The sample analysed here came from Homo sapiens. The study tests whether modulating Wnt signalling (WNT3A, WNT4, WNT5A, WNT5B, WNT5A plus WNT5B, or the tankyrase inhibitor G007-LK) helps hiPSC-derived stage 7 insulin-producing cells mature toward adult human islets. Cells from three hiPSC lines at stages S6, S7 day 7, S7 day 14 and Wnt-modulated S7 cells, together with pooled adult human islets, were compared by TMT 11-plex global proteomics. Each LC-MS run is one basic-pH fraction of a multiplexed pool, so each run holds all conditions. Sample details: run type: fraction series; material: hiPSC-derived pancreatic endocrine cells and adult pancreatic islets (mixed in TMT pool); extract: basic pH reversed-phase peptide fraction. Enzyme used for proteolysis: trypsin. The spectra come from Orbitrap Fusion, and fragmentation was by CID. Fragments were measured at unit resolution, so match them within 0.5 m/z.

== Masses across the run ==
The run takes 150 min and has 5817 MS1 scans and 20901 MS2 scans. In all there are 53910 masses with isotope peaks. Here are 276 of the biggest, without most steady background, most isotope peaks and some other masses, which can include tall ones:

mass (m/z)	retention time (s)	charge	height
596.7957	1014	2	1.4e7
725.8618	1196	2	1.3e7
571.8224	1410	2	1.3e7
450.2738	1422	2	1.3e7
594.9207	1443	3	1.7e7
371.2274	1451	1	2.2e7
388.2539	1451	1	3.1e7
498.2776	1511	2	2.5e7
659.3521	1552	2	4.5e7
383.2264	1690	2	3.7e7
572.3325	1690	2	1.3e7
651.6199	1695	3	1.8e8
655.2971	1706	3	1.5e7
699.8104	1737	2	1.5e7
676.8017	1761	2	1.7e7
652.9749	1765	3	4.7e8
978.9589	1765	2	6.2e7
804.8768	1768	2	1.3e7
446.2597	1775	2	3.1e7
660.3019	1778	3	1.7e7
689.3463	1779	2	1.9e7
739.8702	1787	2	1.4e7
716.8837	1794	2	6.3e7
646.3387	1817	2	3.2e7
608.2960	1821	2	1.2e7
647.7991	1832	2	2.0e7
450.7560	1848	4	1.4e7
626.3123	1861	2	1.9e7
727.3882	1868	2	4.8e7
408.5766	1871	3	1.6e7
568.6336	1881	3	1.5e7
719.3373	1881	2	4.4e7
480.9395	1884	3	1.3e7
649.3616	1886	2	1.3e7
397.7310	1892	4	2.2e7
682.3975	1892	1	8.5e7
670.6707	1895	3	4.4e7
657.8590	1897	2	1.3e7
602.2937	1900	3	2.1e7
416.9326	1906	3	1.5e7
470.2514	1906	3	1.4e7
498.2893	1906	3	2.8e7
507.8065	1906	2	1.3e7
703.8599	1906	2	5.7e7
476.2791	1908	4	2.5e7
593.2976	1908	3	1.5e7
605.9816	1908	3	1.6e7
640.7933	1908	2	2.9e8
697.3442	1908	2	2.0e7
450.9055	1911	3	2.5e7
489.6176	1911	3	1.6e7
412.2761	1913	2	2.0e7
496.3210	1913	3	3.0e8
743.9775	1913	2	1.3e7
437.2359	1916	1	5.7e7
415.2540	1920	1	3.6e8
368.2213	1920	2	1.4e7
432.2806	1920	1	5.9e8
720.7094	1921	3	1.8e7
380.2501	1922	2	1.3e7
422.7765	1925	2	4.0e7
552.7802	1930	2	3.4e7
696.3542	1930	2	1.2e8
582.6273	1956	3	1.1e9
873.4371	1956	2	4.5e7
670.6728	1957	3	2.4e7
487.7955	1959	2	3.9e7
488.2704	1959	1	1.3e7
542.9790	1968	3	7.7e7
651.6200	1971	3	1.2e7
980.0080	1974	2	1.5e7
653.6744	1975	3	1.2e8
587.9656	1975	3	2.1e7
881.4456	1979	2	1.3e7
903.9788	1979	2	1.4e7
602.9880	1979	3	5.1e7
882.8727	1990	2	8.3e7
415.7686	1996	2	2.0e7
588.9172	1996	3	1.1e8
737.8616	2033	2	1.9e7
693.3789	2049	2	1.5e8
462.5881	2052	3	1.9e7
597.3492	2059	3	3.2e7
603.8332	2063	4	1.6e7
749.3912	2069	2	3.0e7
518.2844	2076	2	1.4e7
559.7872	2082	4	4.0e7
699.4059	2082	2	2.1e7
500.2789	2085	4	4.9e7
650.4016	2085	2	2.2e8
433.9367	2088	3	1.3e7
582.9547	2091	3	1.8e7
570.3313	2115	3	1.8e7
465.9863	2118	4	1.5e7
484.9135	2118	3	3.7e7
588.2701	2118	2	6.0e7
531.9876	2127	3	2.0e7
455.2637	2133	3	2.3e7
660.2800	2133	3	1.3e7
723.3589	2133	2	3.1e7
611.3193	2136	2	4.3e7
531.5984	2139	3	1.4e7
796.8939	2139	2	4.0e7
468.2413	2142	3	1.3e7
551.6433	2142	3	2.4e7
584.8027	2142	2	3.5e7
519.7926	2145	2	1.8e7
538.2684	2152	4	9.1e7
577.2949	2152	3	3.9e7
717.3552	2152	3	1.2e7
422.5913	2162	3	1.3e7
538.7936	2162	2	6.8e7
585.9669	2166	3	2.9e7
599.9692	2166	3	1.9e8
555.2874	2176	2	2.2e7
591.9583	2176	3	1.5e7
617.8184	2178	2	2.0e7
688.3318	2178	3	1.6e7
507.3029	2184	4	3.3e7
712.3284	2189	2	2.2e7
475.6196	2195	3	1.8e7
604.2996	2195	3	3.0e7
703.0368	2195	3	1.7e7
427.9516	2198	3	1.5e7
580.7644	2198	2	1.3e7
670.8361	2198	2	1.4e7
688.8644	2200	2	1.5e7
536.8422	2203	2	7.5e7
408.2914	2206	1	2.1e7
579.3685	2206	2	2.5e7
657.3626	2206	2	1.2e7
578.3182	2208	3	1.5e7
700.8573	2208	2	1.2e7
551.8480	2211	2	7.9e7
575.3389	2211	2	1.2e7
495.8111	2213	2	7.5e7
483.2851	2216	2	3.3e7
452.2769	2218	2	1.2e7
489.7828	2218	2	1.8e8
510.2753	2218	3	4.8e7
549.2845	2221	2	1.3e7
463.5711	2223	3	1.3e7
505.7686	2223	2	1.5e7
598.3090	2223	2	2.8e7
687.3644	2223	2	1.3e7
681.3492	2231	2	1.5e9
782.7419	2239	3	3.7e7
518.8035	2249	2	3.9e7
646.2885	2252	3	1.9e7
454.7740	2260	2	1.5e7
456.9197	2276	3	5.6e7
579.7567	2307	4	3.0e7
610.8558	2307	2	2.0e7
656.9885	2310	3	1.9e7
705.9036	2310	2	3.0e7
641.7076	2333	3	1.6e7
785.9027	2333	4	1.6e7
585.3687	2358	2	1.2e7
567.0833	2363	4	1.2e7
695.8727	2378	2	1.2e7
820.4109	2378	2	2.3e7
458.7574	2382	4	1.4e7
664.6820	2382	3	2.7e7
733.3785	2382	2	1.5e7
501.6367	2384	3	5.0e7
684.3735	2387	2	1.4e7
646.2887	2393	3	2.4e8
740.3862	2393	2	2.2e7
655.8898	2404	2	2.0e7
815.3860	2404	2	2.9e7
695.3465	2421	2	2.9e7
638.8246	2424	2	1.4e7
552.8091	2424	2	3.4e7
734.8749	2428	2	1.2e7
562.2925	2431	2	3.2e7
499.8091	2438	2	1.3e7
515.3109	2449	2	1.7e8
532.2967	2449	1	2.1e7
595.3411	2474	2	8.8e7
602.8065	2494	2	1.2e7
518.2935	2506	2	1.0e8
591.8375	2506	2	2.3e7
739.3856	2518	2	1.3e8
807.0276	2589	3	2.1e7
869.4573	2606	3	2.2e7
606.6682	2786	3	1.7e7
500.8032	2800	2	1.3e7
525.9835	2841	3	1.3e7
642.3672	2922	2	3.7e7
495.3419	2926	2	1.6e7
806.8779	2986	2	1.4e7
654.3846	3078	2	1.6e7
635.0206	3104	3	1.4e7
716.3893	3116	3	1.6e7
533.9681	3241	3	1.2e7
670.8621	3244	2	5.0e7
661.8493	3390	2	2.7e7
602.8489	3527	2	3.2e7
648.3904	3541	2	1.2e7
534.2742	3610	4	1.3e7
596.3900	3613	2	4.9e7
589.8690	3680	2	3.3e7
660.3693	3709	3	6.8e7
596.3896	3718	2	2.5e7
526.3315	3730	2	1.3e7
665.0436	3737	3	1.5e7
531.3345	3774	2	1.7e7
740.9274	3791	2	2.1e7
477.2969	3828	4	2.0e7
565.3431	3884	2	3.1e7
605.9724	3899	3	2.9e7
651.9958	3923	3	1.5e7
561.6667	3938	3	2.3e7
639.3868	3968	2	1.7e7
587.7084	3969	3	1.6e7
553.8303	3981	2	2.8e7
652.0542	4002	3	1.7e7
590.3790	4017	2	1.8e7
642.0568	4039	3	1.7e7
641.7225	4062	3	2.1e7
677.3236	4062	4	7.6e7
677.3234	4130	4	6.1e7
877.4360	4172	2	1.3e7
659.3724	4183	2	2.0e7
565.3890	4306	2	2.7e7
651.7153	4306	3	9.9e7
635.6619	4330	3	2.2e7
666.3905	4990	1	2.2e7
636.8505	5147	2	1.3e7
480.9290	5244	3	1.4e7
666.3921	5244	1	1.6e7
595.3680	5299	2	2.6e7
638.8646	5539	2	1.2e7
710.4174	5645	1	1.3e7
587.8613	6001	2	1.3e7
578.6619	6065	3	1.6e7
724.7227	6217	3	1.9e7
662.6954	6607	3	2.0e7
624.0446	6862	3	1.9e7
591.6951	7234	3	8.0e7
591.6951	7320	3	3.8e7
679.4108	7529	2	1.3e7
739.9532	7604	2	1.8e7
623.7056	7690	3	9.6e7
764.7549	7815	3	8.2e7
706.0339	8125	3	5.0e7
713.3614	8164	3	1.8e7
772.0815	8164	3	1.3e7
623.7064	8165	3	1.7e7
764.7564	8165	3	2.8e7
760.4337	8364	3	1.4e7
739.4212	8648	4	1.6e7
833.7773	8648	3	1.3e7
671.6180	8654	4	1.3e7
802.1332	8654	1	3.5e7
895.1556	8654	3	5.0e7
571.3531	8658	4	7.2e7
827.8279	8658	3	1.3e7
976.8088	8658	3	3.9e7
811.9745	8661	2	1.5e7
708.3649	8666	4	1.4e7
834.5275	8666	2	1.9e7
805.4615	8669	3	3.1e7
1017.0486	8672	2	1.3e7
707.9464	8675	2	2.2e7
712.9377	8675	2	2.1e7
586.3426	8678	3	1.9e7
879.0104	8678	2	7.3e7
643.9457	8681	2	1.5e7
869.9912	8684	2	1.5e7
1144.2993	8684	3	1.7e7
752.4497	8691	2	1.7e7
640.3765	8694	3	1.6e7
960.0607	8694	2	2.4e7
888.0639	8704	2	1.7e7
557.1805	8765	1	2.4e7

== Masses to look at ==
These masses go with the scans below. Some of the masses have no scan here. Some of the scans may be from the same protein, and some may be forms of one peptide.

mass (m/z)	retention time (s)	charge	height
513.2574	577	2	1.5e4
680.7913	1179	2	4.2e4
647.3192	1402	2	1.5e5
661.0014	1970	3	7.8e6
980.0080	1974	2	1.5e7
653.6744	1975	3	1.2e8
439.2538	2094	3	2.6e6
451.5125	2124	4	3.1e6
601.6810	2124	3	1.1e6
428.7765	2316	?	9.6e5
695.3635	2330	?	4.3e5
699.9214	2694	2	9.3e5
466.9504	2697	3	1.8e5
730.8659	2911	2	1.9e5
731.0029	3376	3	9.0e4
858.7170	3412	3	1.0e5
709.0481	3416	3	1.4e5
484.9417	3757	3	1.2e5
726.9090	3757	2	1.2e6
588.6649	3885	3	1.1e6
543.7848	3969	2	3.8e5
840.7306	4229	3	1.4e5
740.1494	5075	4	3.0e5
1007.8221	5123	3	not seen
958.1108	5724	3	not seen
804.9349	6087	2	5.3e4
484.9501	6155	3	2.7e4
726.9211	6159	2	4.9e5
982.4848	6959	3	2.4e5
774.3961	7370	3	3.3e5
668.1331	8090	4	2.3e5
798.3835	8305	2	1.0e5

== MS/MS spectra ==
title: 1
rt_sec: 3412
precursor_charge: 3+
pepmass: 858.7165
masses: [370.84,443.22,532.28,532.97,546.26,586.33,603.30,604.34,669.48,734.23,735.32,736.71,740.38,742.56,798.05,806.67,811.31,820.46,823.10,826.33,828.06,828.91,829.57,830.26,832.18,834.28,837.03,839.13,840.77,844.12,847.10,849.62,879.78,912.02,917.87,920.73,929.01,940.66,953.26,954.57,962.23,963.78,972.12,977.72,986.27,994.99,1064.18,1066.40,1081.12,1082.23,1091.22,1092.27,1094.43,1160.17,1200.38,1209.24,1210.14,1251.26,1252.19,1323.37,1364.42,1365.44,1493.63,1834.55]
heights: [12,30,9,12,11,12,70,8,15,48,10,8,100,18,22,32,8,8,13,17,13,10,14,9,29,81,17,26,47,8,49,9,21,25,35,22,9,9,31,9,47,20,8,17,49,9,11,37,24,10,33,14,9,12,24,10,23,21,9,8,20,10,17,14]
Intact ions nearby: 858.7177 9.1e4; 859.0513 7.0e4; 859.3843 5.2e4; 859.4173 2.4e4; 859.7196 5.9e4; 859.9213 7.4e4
Peak labels: 443.22: y4, 546.26: b7^2, 603.30: y5, 604.34: y5 13C, 734.23: b4, 735.32: b4 13C, 740.38: y6, 742.56: y12^2 or y18-18^3, 806.67: y13^2, 811.31: b11^2, 830.26: b5-17, 839.13: y7, 847.10: b5, 917.87: b13^2, 920.73: y15^2, 953.26: y8, 962.23: b6, 986.27: b14^2, 1066.40: b15^2, 1081.12: y9, 1082.23: y9 13C, 1091.22: b7, 1092.27: b7 13C, 1200.38: b18^2, 1210.14: y10, 1251.26: b8, 1252.19: b8 13C, 1323.37: y11, 1364.42: b9, 1365.44: b9 13C, 1834.55: b13
Candidate: (tmt)-TC(cam)QDIDEC(cam)LEQNVHC(cam)GPNR
Match confidence: 99%
Lower-ranked matches: none close
From: Hemicentin-1 (HMCN1, Q96RW7)

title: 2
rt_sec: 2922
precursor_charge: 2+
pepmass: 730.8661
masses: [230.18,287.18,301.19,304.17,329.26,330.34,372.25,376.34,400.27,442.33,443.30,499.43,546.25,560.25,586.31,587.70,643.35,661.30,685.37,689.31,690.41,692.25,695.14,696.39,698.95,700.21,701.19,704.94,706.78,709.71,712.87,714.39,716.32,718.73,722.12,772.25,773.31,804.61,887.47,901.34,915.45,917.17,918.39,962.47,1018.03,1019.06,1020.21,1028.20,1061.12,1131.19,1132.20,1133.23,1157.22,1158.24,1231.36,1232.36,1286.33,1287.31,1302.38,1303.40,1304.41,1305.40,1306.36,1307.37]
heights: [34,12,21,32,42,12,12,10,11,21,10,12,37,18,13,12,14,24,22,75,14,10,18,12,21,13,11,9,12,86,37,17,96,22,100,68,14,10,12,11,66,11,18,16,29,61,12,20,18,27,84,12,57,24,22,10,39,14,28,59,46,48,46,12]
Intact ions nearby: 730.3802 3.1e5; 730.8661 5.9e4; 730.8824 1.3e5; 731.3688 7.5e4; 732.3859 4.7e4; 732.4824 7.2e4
Peak labels: 287.18: b1, 304.17: y2, 372.25: a2, 400.27: b2, 546.25: y4, 560.25: b3, 587.70: y9^2, 661.30: a4, 689.31: b4, 690.41: b4 13C, 722.12: precursor-18^2, 772.25: y6, 773.31: y6 13C, 901.34: y7, 915.45: b6
Candidate: (tmt)-GIC(cam)EPELEER
Match confidence: 99%
Lower-ranked matches: none close
From: NEDD4-binding protein 1 (N4BP1, O75113)

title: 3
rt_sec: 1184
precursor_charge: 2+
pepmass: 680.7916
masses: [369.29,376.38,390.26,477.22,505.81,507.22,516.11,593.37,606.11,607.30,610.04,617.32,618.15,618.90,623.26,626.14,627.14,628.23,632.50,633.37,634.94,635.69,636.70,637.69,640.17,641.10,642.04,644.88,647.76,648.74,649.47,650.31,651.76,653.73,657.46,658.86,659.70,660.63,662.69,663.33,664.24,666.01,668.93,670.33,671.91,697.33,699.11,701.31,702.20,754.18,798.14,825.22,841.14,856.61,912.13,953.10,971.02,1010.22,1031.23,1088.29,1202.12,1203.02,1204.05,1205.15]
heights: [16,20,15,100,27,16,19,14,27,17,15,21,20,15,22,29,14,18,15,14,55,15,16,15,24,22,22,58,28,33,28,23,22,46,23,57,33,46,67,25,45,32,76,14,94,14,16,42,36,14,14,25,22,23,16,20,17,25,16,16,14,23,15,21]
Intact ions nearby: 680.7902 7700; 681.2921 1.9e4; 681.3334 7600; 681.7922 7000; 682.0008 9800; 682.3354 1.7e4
Peak labels: 390.26: b1, 664.24: y6, 671.91: precursor-18^2, 697.33: b3, 754.18: b4
Candidate: (tmt)-C(cam)FC(cam)GSANC(cam)R
Match confidence: 95%
Lower-ranked matches: none close
From: Histone-lysine N-methyltransferase SETD2 (SETD2, Q9BYW2)

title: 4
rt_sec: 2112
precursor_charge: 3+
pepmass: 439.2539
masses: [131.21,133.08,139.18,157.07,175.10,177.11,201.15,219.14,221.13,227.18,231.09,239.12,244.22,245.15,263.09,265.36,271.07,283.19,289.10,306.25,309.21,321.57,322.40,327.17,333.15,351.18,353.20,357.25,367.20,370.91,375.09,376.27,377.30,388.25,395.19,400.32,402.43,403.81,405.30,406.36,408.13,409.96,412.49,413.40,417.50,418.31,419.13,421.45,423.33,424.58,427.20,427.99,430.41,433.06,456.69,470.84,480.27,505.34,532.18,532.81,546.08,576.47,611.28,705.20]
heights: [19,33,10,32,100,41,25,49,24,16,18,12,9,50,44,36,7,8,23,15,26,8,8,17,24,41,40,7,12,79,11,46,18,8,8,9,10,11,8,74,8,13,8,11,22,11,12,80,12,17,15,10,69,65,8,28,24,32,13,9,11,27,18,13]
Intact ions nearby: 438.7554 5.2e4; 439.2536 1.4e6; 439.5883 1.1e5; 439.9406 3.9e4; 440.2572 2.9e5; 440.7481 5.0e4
Peak labels: 306.25: b3^2, 353.20: y4^2, 367.20: b1, 370.91: b4^2, 376.27: y1, 406.36: b5^2, 419.13: y5^2, 470.84: b6^2, 480.27: b2, 505.34: y2, 576.47: y3, 611.28: b3
Candidate: (tmt)-HLMEAEK(tmt)
Match confidence: 99%
Lower-ranked matches: none close
From: Solute carrier family 12 member 6 (SLC12A6, Q9UHW9)

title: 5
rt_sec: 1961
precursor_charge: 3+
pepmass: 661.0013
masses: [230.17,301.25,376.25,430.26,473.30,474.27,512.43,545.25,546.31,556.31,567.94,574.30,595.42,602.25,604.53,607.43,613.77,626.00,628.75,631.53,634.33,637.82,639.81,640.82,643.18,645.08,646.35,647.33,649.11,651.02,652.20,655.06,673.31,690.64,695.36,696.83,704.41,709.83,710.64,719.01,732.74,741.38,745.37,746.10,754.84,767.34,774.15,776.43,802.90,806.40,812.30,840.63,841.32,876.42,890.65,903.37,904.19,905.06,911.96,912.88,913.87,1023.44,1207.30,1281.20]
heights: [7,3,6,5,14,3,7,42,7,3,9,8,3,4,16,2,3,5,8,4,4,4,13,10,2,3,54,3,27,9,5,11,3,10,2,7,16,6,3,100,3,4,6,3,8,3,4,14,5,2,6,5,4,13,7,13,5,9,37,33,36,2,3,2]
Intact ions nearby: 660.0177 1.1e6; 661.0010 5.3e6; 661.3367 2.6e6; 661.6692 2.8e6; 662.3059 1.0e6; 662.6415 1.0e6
Peak labels: 301.25: b1, 376.25: y1, 430.26: b2, 473.30: y2, 474.27: y2 13C, 512.43: y7^2, 545.25: b3, 546.31: b3 13C, 602.25: b4, 604.53: y9^2, 628.75: b11^2, 673.31: b5, 690.64: y11^2, 704.41: b12^2, 719.01: y12^2, 754.84: b13^2, 776.43: y13^2, 1023.44: y7
Candidate: (tmt)-AEDGATPSPSNETPK(tmt) with a sodium ion in place of a proton (+21.982 Da) (unlocalised)
Match confidence: 90%
Lower-ranked matches: none close
From: Myristoylated alanine-rich C-kinase substrate (MARCKS, P29966)

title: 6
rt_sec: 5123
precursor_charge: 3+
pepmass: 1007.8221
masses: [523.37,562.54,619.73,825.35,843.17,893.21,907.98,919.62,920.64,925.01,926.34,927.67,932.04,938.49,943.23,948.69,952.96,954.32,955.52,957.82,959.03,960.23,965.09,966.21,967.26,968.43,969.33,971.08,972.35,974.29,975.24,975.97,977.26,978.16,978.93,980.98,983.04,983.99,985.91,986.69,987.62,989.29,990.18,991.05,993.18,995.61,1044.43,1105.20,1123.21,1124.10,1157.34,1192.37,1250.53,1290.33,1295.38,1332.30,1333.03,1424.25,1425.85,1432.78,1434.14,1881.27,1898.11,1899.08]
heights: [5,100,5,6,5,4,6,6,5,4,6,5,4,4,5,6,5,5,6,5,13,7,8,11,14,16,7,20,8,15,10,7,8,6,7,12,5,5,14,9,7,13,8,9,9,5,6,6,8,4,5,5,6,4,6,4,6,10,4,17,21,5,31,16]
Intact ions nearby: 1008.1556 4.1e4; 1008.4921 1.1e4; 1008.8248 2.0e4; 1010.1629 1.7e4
Peak labels: 523.37: y2, 562.54: y6^2, 619.73: y7^2, 825.35: b6-18, 843.17: b6, 959.03: y13^2, 974.29: b7, 975.24: b7 13C, 1105.20: b8, 1192.37: b9
Candidate: (tmt)-QGENGQMMSC(cam)TC(cam)LGN(deam)GK(tmt)GEFK(tmt)
Match confidence: 95%
Lower-ranked matches: none close
From: Fibronectin (FN1, P02751)

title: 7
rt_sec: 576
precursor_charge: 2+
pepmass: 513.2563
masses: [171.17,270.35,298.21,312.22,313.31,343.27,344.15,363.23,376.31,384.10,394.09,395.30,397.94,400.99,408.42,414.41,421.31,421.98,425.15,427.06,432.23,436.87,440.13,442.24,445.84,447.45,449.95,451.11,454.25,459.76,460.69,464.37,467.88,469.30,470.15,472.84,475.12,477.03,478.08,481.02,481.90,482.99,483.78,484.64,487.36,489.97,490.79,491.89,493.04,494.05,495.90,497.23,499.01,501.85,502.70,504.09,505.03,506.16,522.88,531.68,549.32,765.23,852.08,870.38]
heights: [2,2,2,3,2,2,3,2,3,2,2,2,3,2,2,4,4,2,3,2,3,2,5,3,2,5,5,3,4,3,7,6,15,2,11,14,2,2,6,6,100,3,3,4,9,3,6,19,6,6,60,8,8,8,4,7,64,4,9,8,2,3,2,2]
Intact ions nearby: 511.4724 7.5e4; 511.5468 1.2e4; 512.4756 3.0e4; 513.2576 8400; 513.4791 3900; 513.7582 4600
Peak labels: no ion series assigned
Candidate: no confident match

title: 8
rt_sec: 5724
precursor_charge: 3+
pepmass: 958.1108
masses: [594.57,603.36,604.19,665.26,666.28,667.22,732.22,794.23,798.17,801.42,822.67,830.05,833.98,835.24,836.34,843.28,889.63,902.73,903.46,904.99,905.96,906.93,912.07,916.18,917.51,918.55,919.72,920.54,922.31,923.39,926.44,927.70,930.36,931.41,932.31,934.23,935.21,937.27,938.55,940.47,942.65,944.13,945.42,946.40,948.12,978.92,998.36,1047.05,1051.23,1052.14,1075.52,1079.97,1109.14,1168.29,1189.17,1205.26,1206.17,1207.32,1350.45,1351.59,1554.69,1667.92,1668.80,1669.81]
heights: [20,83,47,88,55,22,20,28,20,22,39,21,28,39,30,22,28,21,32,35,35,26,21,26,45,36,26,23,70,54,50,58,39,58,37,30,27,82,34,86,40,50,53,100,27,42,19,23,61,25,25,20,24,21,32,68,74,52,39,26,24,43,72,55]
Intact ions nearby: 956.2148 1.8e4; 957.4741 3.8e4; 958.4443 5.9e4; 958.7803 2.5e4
Peak labels: 603.36: y11^2, 665.26: y6, 794.23: y7, 835.24: b6, 922.31: b7, 1051.23: y9, 1052.14: y9 13C, 1205.26: y11
Candidate: (tmt)-GNFESASGPLC(cam)GFNPGPC(cam)EPGAQHR
Match confidence: 90%
Lower-ranked matches: none close
From: Espin-like protein (ESPNL, Q6ZVH7)

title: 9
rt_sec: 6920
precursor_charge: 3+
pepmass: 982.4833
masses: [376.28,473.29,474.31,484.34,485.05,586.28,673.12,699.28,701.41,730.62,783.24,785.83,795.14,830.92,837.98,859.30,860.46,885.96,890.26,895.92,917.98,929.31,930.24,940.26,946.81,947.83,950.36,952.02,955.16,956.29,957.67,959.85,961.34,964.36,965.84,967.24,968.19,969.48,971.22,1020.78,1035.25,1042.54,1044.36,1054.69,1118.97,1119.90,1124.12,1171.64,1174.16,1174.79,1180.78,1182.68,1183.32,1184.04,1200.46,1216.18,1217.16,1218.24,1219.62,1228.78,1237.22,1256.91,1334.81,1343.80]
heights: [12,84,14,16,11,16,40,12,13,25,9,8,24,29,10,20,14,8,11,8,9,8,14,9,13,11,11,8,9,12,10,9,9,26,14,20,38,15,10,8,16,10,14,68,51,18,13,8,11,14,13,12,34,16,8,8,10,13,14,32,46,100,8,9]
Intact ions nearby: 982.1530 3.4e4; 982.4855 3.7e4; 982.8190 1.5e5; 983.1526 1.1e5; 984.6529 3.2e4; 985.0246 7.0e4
Peak labels: 376.28: y1, 473.29: y2, 474.31: y2 13C, 586.28: y3, 673.12: y8^2, 699.28: y4, 785.83: y10-18^2, 795.14: y10^2, 859.30: y5, 890.26: y19^3, 930.24: y6, 969.48: y7-18, 1044.36: b16^2, 1054.69: y14^2, 1118.97: y15^2, 1124.12: b17^2, 1180.78: b18^2, 1183.32: y16^2, 1237.22: b19^2, 1256.91: y17^2, 1334.81: y19^2
Candidate: YNGVFQEC(cam)C(cam)QAEDK(tmt)GAC(cam)LLPK(tmt)
Match confidence: 99%
Lower-ranked matches: none close
From: Albumin (ALB, P02769, Bos taurus), a common contaminant

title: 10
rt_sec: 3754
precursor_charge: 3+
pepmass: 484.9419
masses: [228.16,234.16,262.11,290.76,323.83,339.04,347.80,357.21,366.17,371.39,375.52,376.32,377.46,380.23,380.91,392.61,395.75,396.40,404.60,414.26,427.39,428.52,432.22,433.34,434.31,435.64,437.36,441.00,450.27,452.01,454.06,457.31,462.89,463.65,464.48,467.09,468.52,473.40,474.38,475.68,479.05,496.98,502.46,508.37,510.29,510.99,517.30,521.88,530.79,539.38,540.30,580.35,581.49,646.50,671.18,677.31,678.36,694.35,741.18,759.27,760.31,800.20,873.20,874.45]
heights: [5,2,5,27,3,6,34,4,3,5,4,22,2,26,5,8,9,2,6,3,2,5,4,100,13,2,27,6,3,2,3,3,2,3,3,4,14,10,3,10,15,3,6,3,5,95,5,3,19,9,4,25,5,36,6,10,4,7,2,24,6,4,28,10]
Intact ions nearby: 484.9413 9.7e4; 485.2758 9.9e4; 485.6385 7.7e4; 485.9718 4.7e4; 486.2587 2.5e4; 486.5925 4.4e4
Peak labels: 290.76: y3^2, 347.80: y4^2, 376.32: y1, 377.46: y1 13C, 380.23: b5^2, 433.34: y2, 434.31: y2 13C, 437.36: b6^2, 468.52: y6^2, 479.05: precursor-18^3, 510.99: b7^2, 517.30: b3, 539.38: b8^2, 580.35: y3, 581.49: y3 13C, 646.50: b4, 677.31: y4-17, 678.36: y4-17 13C, 694.35: y4, 759.27: b5, 760.31: b5 13C, 873.20: b6
Candidate: (tmt)-TGEEINFGK(tmt)
Match confidence: 99%
Lower-ranked matches: none close
From: Double-strand break repair protein MRE11 (MRE11, P49959)

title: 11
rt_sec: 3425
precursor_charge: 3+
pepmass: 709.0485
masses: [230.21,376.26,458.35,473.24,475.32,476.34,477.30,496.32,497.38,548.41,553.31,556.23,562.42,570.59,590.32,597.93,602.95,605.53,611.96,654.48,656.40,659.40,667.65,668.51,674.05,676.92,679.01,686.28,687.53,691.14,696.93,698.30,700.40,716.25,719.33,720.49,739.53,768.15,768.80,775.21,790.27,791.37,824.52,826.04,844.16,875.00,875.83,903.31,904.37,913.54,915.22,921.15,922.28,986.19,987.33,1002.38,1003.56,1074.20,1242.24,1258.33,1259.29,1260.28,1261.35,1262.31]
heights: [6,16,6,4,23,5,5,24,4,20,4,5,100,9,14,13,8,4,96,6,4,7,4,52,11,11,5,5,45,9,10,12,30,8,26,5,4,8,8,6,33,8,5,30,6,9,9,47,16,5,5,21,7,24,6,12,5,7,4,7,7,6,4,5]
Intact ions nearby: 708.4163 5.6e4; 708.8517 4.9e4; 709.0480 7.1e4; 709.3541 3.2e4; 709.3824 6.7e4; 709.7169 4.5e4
Peak labels: 376.26: y1, 473.24: b2, 475.32: y2, 476.34: y2 13C, 562.42: b9^2, 570.59: y8^2, 590.32: y3, 602.95: b10-18^2, 611.96: b10^2, 668.51: b11^2, 676.92: y11^2, 698.30: b4-18, 716.25: b4, 719.33: y4, 720.49: y4 13C, 768.15: b13^2, 790.27: y5, 791.37: y5 13C, 826.04: b14^2, 844.16: b6, 903.31: y6, 904.37: y6 13C, 915.22: b7, 986.19: b8, 987.33: b8 13C, 1002.38: y7, 1003.56: y7 13C
Candidate: (tmt)-NEQN(deam)GAAAHVIAEDVK(tmt)
Match confidence: 90%
Lower-ranked matches: none close
From: DNA-directed RNA polymerase II subunit RPB1 (POLR2A, P24928)

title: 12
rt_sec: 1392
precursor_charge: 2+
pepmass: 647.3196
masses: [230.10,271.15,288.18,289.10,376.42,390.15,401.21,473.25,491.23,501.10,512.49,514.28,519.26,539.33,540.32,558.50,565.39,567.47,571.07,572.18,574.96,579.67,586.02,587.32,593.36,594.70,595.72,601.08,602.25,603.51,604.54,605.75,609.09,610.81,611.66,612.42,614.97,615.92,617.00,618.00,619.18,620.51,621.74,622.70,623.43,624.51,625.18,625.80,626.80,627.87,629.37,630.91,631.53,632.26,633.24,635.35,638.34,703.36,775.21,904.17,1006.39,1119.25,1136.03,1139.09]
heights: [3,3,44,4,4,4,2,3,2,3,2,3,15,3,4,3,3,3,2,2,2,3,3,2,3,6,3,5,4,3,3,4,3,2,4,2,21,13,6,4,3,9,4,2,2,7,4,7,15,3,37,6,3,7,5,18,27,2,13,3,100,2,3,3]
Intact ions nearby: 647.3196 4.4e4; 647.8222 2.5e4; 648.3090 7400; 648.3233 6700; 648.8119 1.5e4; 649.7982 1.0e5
Peak labels: 271.15: y2-17, 288.18: y2, 390.15: b1, 491.23: a2, 501.10: b2-18, 519.26: b2, 638.34: precursor-18^2, 703.36: b4, 775.21: y7, 1006.39: b7
Candidate: (tmt)-C(cam)EPSSTDLR
Match confidence: 95%
Lower-ranked matches: none close
From: SH3-containing GRB2-like protein 3-interacting protein 1 (SGIP1, Q9BQI5)

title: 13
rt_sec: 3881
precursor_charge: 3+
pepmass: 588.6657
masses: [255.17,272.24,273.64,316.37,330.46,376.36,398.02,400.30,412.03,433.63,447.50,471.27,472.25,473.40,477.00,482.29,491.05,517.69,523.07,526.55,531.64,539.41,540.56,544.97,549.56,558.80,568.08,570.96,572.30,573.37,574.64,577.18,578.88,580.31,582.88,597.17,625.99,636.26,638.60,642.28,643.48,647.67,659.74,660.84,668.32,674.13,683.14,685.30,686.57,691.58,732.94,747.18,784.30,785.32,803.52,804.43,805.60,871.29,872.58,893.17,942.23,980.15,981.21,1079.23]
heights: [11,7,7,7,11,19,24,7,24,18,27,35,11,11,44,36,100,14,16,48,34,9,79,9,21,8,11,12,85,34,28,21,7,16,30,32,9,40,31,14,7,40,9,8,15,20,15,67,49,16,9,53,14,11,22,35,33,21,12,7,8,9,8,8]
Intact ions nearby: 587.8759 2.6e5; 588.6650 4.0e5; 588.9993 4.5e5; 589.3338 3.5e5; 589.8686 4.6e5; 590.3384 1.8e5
Peak labels: 255.17: y2-17, 272.24: y2, 273.64: b2^2, 330.46: b3^2, 400.30: y3, 412.03: b4^2, 447.50: b5^2, 471.27: y4, 472.25: y4 13C, 491.05: b6^2, 540.56: b7^2, 572.30: y5, 573.37: y5 13C, 582.88: precursor-18^3, 597.17: b8^2, 642.28: b3-17, 643.48: b3-17 13C, 647.67: b9^2, 683.14: b10^2, 685.30: y6, 747.18: b11^2, 784.30: y7, 804.43: b4-18, 871.29: y8
Candidate: (tmt)-RC(cam)LYASVLTAQPR
Match confidence: 99%
Lower-ranked matches: none close
From: Elongation factor 2 (EEF2, P13639)

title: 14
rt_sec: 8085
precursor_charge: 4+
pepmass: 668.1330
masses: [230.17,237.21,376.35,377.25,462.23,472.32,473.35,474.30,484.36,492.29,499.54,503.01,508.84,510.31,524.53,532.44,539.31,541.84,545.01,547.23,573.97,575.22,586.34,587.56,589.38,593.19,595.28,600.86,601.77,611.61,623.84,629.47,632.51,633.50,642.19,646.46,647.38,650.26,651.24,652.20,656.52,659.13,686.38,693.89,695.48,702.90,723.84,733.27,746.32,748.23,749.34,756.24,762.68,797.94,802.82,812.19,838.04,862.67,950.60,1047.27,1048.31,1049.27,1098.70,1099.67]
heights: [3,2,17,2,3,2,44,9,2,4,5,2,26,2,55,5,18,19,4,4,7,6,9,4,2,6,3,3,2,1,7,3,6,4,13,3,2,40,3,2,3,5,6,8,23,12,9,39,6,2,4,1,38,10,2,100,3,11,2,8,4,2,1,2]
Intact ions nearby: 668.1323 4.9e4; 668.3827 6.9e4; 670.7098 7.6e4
Peak labels: 376.35: y1, 377.25: y1 13C, 473.35: y2, 474.30: y2 13C, 508.84: b10^3, 524.53: y7^2, 541.84: b11^3, 586.34: y3, 600.86: b7^2, 629.47: b8^2, 642.19: y9^2 or b14^3, 693.89: b9^2, 695.48: b15^3, 733.27: b16^3, 746.32: y4, 762.68: b10^2, 812.19: b11^2, 1047.27: y7, 1048.31: y7 13C
Candidate: (tmt)-LIGNESK(tmt)GEHVPGFC(cam)LPK(tmt)
Match confidence: 99%
Lower-ranked matches: none close
From: Stalled ribosome sensor GCN1 (GCN1, Q92616)

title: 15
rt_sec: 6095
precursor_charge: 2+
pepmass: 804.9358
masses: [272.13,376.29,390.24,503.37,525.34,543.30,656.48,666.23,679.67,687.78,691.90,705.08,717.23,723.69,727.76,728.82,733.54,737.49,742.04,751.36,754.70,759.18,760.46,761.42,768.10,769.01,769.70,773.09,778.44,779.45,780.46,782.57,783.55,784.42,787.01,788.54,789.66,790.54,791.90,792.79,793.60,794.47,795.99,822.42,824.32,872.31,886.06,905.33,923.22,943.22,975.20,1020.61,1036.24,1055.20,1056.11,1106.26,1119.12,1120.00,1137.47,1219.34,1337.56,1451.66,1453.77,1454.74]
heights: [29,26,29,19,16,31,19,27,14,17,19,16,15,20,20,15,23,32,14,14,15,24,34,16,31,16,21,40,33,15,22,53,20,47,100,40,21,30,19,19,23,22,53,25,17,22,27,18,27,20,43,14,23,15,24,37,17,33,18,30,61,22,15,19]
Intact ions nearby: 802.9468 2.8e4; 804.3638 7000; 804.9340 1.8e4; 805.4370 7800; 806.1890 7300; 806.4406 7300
Peak labels: 272.13: y2, 390.24: b1, 503.37: b2, 666.23: b3, 737.49: b4, 795.99: precursor-18^2, 824.32: b5, 872.31: y8, 905.33: b6-18, 923.22: b6, 943.22: y9, 1106.26: y10, 1137.47: b8, 1219.34: y11, 1337.56: b10
Candidate: (tmt)-C(cam)LYASVLTAQ(deam)PR
Match confidence: 98%
Lower-ranked matches: none close
From: Elongation factor 2 (EEF2, P13639)

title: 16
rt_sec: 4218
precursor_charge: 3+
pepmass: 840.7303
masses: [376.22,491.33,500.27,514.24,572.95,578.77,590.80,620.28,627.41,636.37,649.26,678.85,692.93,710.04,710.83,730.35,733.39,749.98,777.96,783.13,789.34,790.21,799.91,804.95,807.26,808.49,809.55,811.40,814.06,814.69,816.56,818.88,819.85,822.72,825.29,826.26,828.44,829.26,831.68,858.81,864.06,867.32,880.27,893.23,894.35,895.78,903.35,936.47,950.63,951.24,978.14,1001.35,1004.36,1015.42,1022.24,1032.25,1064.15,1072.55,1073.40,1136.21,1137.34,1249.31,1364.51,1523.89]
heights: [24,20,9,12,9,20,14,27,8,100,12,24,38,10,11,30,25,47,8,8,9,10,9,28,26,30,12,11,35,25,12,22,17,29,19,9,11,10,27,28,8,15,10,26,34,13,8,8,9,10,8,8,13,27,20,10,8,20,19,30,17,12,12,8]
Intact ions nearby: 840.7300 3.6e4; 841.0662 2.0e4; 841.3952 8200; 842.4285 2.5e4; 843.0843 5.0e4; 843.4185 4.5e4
Peak labels: 376.22: y1, 491.33: y2, 514.24: b8^2, 578.77: b9^2, 620.28: y3, 627.41: b10-18^2, 636.37: b10^2, 692.93: b11^2, 730.35: b6, 733.39: y4, 749.98: b12^2, 814.06: b13^2, 867.32: b7, 894.35: b14^2, 895.78: y12^2, 1015.42: b16^2, 1064.15: b17-18^2, 1364.51: y9
Candidate: (tmt)-ASGLGDHC(cam)EDINEC(cam)LEDK(tmt)
Match confidence: 99%
Lower-ranked matches: none close
From: Latent-transforming growth factor beta-binding protein 1 (LTBP1, Q14766)

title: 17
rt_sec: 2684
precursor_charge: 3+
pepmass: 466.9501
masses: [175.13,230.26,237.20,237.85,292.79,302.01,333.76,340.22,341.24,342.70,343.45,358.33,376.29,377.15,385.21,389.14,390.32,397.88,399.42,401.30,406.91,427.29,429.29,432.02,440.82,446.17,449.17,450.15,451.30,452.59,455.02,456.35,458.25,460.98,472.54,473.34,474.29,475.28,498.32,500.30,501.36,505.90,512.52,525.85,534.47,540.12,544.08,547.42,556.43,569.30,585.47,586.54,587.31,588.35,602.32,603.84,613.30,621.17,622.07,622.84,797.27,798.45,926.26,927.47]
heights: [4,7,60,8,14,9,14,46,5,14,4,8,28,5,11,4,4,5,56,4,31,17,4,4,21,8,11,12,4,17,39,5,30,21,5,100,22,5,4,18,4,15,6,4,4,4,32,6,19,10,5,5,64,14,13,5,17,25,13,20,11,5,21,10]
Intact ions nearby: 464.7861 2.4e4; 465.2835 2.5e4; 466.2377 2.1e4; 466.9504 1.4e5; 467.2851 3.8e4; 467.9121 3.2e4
Peak labels: 237.20: y2^2, 333.76: b5-18^2, 342.70: b5^2, 376.29: y1, 377.15: y1 13C, 399.42: b6^2, 401.30: a2, 406.91: y5^2, 429.29: b2, 450.15: y6^2, 455.02: b7-18^2, 456.35: y2-17, 460.98: precursor-18^3, 473.34: y2, 474.29: y2 13C, 500.30: b3, 501.36: b3 13C, 569.30: b4-18, 587.31: b4, 588.35: b4 13C, 602.32: y3
Candidate: (tmt)-QAASPLEPK(tmt)
Match confidence: 99%
Lower-ranked matches: none close
From: Nuclear mitotic apparatus protein 1 (NUMA1, Q14980)

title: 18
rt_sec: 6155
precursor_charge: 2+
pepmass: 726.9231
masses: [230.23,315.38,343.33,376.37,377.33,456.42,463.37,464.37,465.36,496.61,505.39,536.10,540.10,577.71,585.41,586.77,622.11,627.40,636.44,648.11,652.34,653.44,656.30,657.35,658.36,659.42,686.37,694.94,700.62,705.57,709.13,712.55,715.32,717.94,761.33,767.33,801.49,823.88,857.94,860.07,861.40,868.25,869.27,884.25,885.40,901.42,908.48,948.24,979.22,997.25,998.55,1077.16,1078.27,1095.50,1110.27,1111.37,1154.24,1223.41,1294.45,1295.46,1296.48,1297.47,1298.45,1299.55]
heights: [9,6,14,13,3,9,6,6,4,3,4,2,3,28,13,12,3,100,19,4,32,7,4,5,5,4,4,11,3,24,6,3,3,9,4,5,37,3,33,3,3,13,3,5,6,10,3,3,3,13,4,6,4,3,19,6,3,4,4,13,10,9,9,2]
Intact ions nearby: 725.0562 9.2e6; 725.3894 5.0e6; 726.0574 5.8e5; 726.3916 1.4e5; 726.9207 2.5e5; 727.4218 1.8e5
Peak labels: 315.38: a1, 343.33: b1, 376.37: y1, 377.33: y1 13C, 456.42: b2, 505.39: y2, 585.41: b3, 652.34: y3, 653.44: y3 13C, 686.37: b4, 717.94: precursor-18^2, 767.33: y4, 801.49: b5, 868.25: y5, 869.27: y5 13C, 997.25: y6
Candidate: (tmt)-IIETDFEK(tmt)
Match confidence: 99%
Lower-ranked matches: none close
From: Zinc transporter ZIP3 (SLC39A3, Q9BRY0)

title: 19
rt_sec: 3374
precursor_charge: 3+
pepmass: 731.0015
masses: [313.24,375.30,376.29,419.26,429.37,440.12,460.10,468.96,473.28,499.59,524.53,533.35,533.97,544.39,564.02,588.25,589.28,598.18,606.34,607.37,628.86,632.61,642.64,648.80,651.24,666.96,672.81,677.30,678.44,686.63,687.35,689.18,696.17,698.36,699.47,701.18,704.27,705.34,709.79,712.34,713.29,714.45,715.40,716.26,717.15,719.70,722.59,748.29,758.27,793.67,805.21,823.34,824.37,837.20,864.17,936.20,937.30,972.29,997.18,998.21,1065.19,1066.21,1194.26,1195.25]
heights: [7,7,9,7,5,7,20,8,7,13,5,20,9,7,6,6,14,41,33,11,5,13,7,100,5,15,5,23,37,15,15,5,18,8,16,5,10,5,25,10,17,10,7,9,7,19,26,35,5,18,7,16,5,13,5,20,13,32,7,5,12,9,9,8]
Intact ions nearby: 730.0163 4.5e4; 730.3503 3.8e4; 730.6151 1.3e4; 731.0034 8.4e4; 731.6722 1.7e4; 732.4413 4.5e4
Peak labels: 419.26: y5^2, 533.35: b7^2, 564.02: y7^2, 588.25: y3-18, 598.18: b8^2, 606.34: y3, 607.37: y3 13C, 651.24: b3, 677.30: y4, 704.27: b4-18, 705.34: b4-18 13C, 793.67: b11^2, 823.34: b5, 824.37: b5 13C, 837.20: y5, 972.29: b12^2, 997.18: y6, 998.21: y6 13C
Candidate: (tmt)-EYEATLEEC(cam)C(cam)AK(tmt)DD
Match confidence: 99%
Lower-ranked matches: none close
From: Albumin (ALB, P02769, Bos taurus), a common contaminant

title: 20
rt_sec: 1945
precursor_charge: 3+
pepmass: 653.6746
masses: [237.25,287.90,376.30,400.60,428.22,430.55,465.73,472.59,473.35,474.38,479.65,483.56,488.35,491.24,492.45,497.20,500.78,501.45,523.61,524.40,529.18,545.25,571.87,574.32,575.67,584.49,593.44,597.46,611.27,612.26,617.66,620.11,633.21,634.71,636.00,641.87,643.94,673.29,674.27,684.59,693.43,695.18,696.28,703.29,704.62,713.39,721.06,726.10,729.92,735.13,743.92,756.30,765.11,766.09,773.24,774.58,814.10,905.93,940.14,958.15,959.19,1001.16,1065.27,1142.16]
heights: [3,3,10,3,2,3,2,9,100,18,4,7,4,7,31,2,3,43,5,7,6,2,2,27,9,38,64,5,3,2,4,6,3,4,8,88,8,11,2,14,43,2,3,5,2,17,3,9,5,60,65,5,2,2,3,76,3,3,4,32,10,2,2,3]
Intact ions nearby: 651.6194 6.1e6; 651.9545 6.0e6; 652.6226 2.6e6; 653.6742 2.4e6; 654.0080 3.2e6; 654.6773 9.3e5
Compared with scan 5, the neutral mass is about 21.98 Da lighter. Recurring here: that scan's b3, b5, y1 and y2. Shifted by that mass, divided by the ion's charge: that scan's b12^2 to 693.43, b13^2 to 743.92, y7^2 to 501.45, y9^2 to 593.44.
Peak labels: 237.25: y2^2, 376.30: y1, 473.35: y2, 474.38: y2 13C, 492.45: y7-18^2, 501.45: y7^2, 545.25: b3, 571.87: b10^2, 574.32: y3, 584.49: y9-18^2, 593.44: y9^2, 643.94: y10^2, 673.29: b5, 674.27: b5 13C, 684.59: b12-18^2, 693.43: b12^2, 735.13: b13-18^2, 743.92: b13^2
Candidate: (tmt)-AEDGATPSPSNETPK(tmt)
Match confidence: 99%
Lower-ranked matches: none close
From: Myristoylated alanine-rich C-kinase substrate (MARCKS, P29966)

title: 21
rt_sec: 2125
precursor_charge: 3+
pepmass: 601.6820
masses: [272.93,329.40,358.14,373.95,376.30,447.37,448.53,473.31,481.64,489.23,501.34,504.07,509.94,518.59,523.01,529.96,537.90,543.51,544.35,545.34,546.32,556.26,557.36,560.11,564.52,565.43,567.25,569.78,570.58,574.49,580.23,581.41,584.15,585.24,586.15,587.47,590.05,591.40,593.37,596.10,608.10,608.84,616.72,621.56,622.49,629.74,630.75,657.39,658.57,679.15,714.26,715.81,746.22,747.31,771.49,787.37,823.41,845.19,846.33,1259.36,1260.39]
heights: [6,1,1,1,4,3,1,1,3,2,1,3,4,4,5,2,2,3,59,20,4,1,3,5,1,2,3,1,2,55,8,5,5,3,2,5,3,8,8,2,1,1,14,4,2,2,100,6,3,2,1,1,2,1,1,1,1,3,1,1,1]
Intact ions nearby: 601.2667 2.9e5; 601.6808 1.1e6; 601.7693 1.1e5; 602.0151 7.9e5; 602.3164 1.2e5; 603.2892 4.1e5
Peak labels: 272.93: y3^2, 376.30: y1, 447.37: y2, 448.53: y2 13C, 509.94: b8^2, 544.35: y3, 545.34: y3 13C, 630.75: b10^2, 657.39: y4, 658.57: y4 13C, 679.15: b11^2
Candidate: (tmt)-HHIETGGGQLPAK(tmt)
Match confidence: 99%
Lower-ranked matches: none close
From: Stalled ribosome sensor GCN1 (GCN1, Q92616)

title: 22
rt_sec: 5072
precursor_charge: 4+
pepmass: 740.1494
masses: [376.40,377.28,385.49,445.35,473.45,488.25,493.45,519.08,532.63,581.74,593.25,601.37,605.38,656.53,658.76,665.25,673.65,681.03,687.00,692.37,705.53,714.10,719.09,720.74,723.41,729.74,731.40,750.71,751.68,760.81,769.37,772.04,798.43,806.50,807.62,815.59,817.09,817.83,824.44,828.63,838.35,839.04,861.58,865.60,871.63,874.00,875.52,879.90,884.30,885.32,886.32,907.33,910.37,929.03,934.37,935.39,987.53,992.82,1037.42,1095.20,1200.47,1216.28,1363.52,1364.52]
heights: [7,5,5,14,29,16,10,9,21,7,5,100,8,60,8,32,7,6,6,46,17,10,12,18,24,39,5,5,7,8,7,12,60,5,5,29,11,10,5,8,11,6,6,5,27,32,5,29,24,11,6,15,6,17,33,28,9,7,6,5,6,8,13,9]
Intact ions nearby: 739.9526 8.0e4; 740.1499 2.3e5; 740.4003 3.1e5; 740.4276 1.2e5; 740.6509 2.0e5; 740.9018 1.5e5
Peak labels: 376.40: y1, 445.35: b2, 493.45: b7^2, 532.63: y9^3, 601.37: y6^2, 656.53: b4, 665.25: y7^2, 692.37: y13^3, 729.74: y8^2, 750.71: b11^2, 769.37: b5, 798.43: y9^2, 815.59: b12^2, 861.58: y3, 871.63: y10^2, 879.90: b13^2, 884.30: b6, 885.32: b6 13C, 907.33: y11^2, 987.53: y12^2, 1037.42: y13^2, 1095.20: y14^2, 1363.52: b10, 1364.52: b10 13C
Candidate: (tmt)-SQPNLDTC(cam)AFHEQPELQK(tmt)K(tmt)
Match confidence: 99%
Lower-ranked matches: none close
From: Cystatin-S (CST4, P01036) (or a close relative)

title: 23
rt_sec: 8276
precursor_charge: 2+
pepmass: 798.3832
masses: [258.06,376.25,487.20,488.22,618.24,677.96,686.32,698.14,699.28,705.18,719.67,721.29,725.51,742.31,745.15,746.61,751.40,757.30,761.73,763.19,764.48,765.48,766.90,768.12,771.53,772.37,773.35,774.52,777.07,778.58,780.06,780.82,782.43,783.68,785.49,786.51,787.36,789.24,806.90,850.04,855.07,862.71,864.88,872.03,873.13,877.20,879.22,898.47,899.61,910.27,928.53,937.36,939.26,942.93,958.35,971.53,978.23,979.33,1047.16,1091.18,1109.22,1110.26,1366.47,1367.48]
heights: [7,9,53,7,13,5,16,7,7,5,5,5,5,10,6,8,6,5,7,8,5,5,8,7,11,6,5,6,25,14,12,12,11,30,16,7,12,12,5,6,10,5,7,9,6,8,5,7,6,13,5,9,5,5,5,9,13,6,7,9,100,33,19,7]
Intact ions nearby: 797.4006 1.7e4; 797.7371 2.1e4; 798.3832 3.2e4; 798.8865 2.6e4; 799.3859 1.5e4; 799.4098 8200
Peak labels: no ion series assigned
Candidate: no peptide assigned

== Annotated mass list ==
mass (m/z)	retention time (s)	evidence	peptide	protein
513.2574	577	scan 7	unknown	-
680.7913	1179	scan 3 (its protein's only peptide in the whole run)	(tmt)-C(cam)FC(cam)GSANC(cam)R	SETD2 (rests on one peptide)
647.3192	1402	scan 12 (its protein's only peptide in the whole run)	(tmt)-C(cam)EPSSTDLR	SGIP1 (rests on one peptide)
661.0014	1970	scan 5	(tmt)-AEDGATPSPSNETPK(tmt) + a sodium ion in place of a proton (+21.982 Da) (site open)	MARCKS
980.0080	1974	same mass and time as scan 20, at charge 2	(tmt)-AEDGATPSPSNETPK(tmt)	MARCKS
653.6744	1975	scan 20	(tmt)-AEDGATPSPSNETPK(tmt)	MARCKS
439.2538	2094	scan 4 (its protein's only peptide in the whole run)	(tmt)-HLMEAEK(tmt)	SLC12A6 (rests on one peptide)
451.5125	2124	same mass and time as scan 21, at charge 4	(tmt)-HHIETGGGQLPAK(tmt)	GCN1
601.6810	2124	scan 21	(tmt)-HHIETGGGQLPAK(tmt)	GCN1
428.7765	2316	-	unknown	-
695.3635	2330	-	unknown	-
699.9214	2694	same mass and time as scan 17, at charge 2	(tmt)-QAASPLEPK(tmt)	NUMA1
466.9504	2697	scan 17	(tmt)-QAASPLEPK(tmt)	NUMA1
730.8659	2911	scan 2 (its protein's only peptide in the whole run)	(tmt)-GIC(cam)EPELEER	N4BP1 (rests on one peptide)
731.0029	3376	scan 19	(tmt)-EYEATLEEC(cam)C(cam)AK(tmt)DD	ALB of Bos taurus, a contaminant
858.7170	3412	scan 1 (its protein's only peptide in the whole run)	(tmt)-TC(cam)QDIDEC(cam)LEQNVHC(cam)GPNR	HMCN1 (rests on one peptide)
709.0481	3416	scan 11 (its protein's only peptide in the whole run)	(tmt)-NEQN(deam)GAAAHVIAEDVK(tmt)	POLR2A (rests on one peptide)
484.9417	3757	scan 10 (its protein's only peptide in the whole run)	(tmt)-TGEEINFGK(tmt)	MRE11 (rests on one peptide)
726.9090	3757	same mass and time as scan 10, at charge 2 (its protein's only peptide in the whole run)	(tmt)-TGEEINFGK(tmt)	MRE11 (rests on one peptide)
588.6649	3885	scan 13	(tmt)-RC(cam)LYASVLTAQPR	EEF2
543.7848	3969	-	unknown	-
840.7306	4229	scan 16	(tmt)-ASGLGDHC(cam)EDINEC(cam)LEDK(tmt)	LTBP1
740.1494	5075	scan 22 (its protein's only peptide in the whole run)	(tmt)-SQPNLDTC(cam)AFHEQPELQK(tmt)K(tmt)	CST4 (or a close relative) (rests on one peptide)
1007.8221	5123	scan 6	(tmt)-QGENGQMMSC(cam)TC(cam)LGN(deam)GK(tmt)GEFK(tmt)	FN1
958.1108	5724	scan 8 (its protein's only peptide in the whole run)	(tmt)-GNFESASGPLC(cam)GFNPGPC(cam)EPGAQHR	ESPNL (rests on one peptide)
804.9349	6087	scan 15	(tmt)-C(cam)LYASVLTAQ(deam)PR	EEF2
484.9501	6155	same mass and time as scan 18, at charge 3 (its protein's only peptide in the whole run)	(tmt)-IIETDFEK(tmt)	SLC39A3 (rests on one peptide)
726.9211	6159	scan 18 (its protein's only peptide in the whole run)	(tmt)-IIETDFEK(tmt)	SLC39A3 (rests on one peptide)
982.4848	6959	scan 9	YNGVFQEC(cam)C(cam)QAEDK(tmt)GAC(cam)LLPK(tmt)	ALB of Bos taurus, a contaminant
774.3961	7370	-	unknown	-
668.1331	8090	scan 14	(tmt)-LIGNESK(tmt)GEHVPGFC(cam)LPK(tmt)	GCN1
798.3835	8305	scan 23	unknown	-

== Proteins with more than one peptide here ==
- Scans 9 and 19: 2 peptides of Albumin (ALB, P02769, Bos taurus), a common contaminant. These scans cover residues 184-204 and 375-388 of its 607 residues.
- Scans 13 and 15: 2 peptides of Elongation factor 2 (EEF2, P13639). These scans cover residues 727-739 of its 858 residues.
- Scans 14 and 21: 2 peptides of Stalled ribosome sensor GCN1 (GCN1, Q92616). These scans cover residues 2241-2258 and 2538-2550 of its 2671 residues.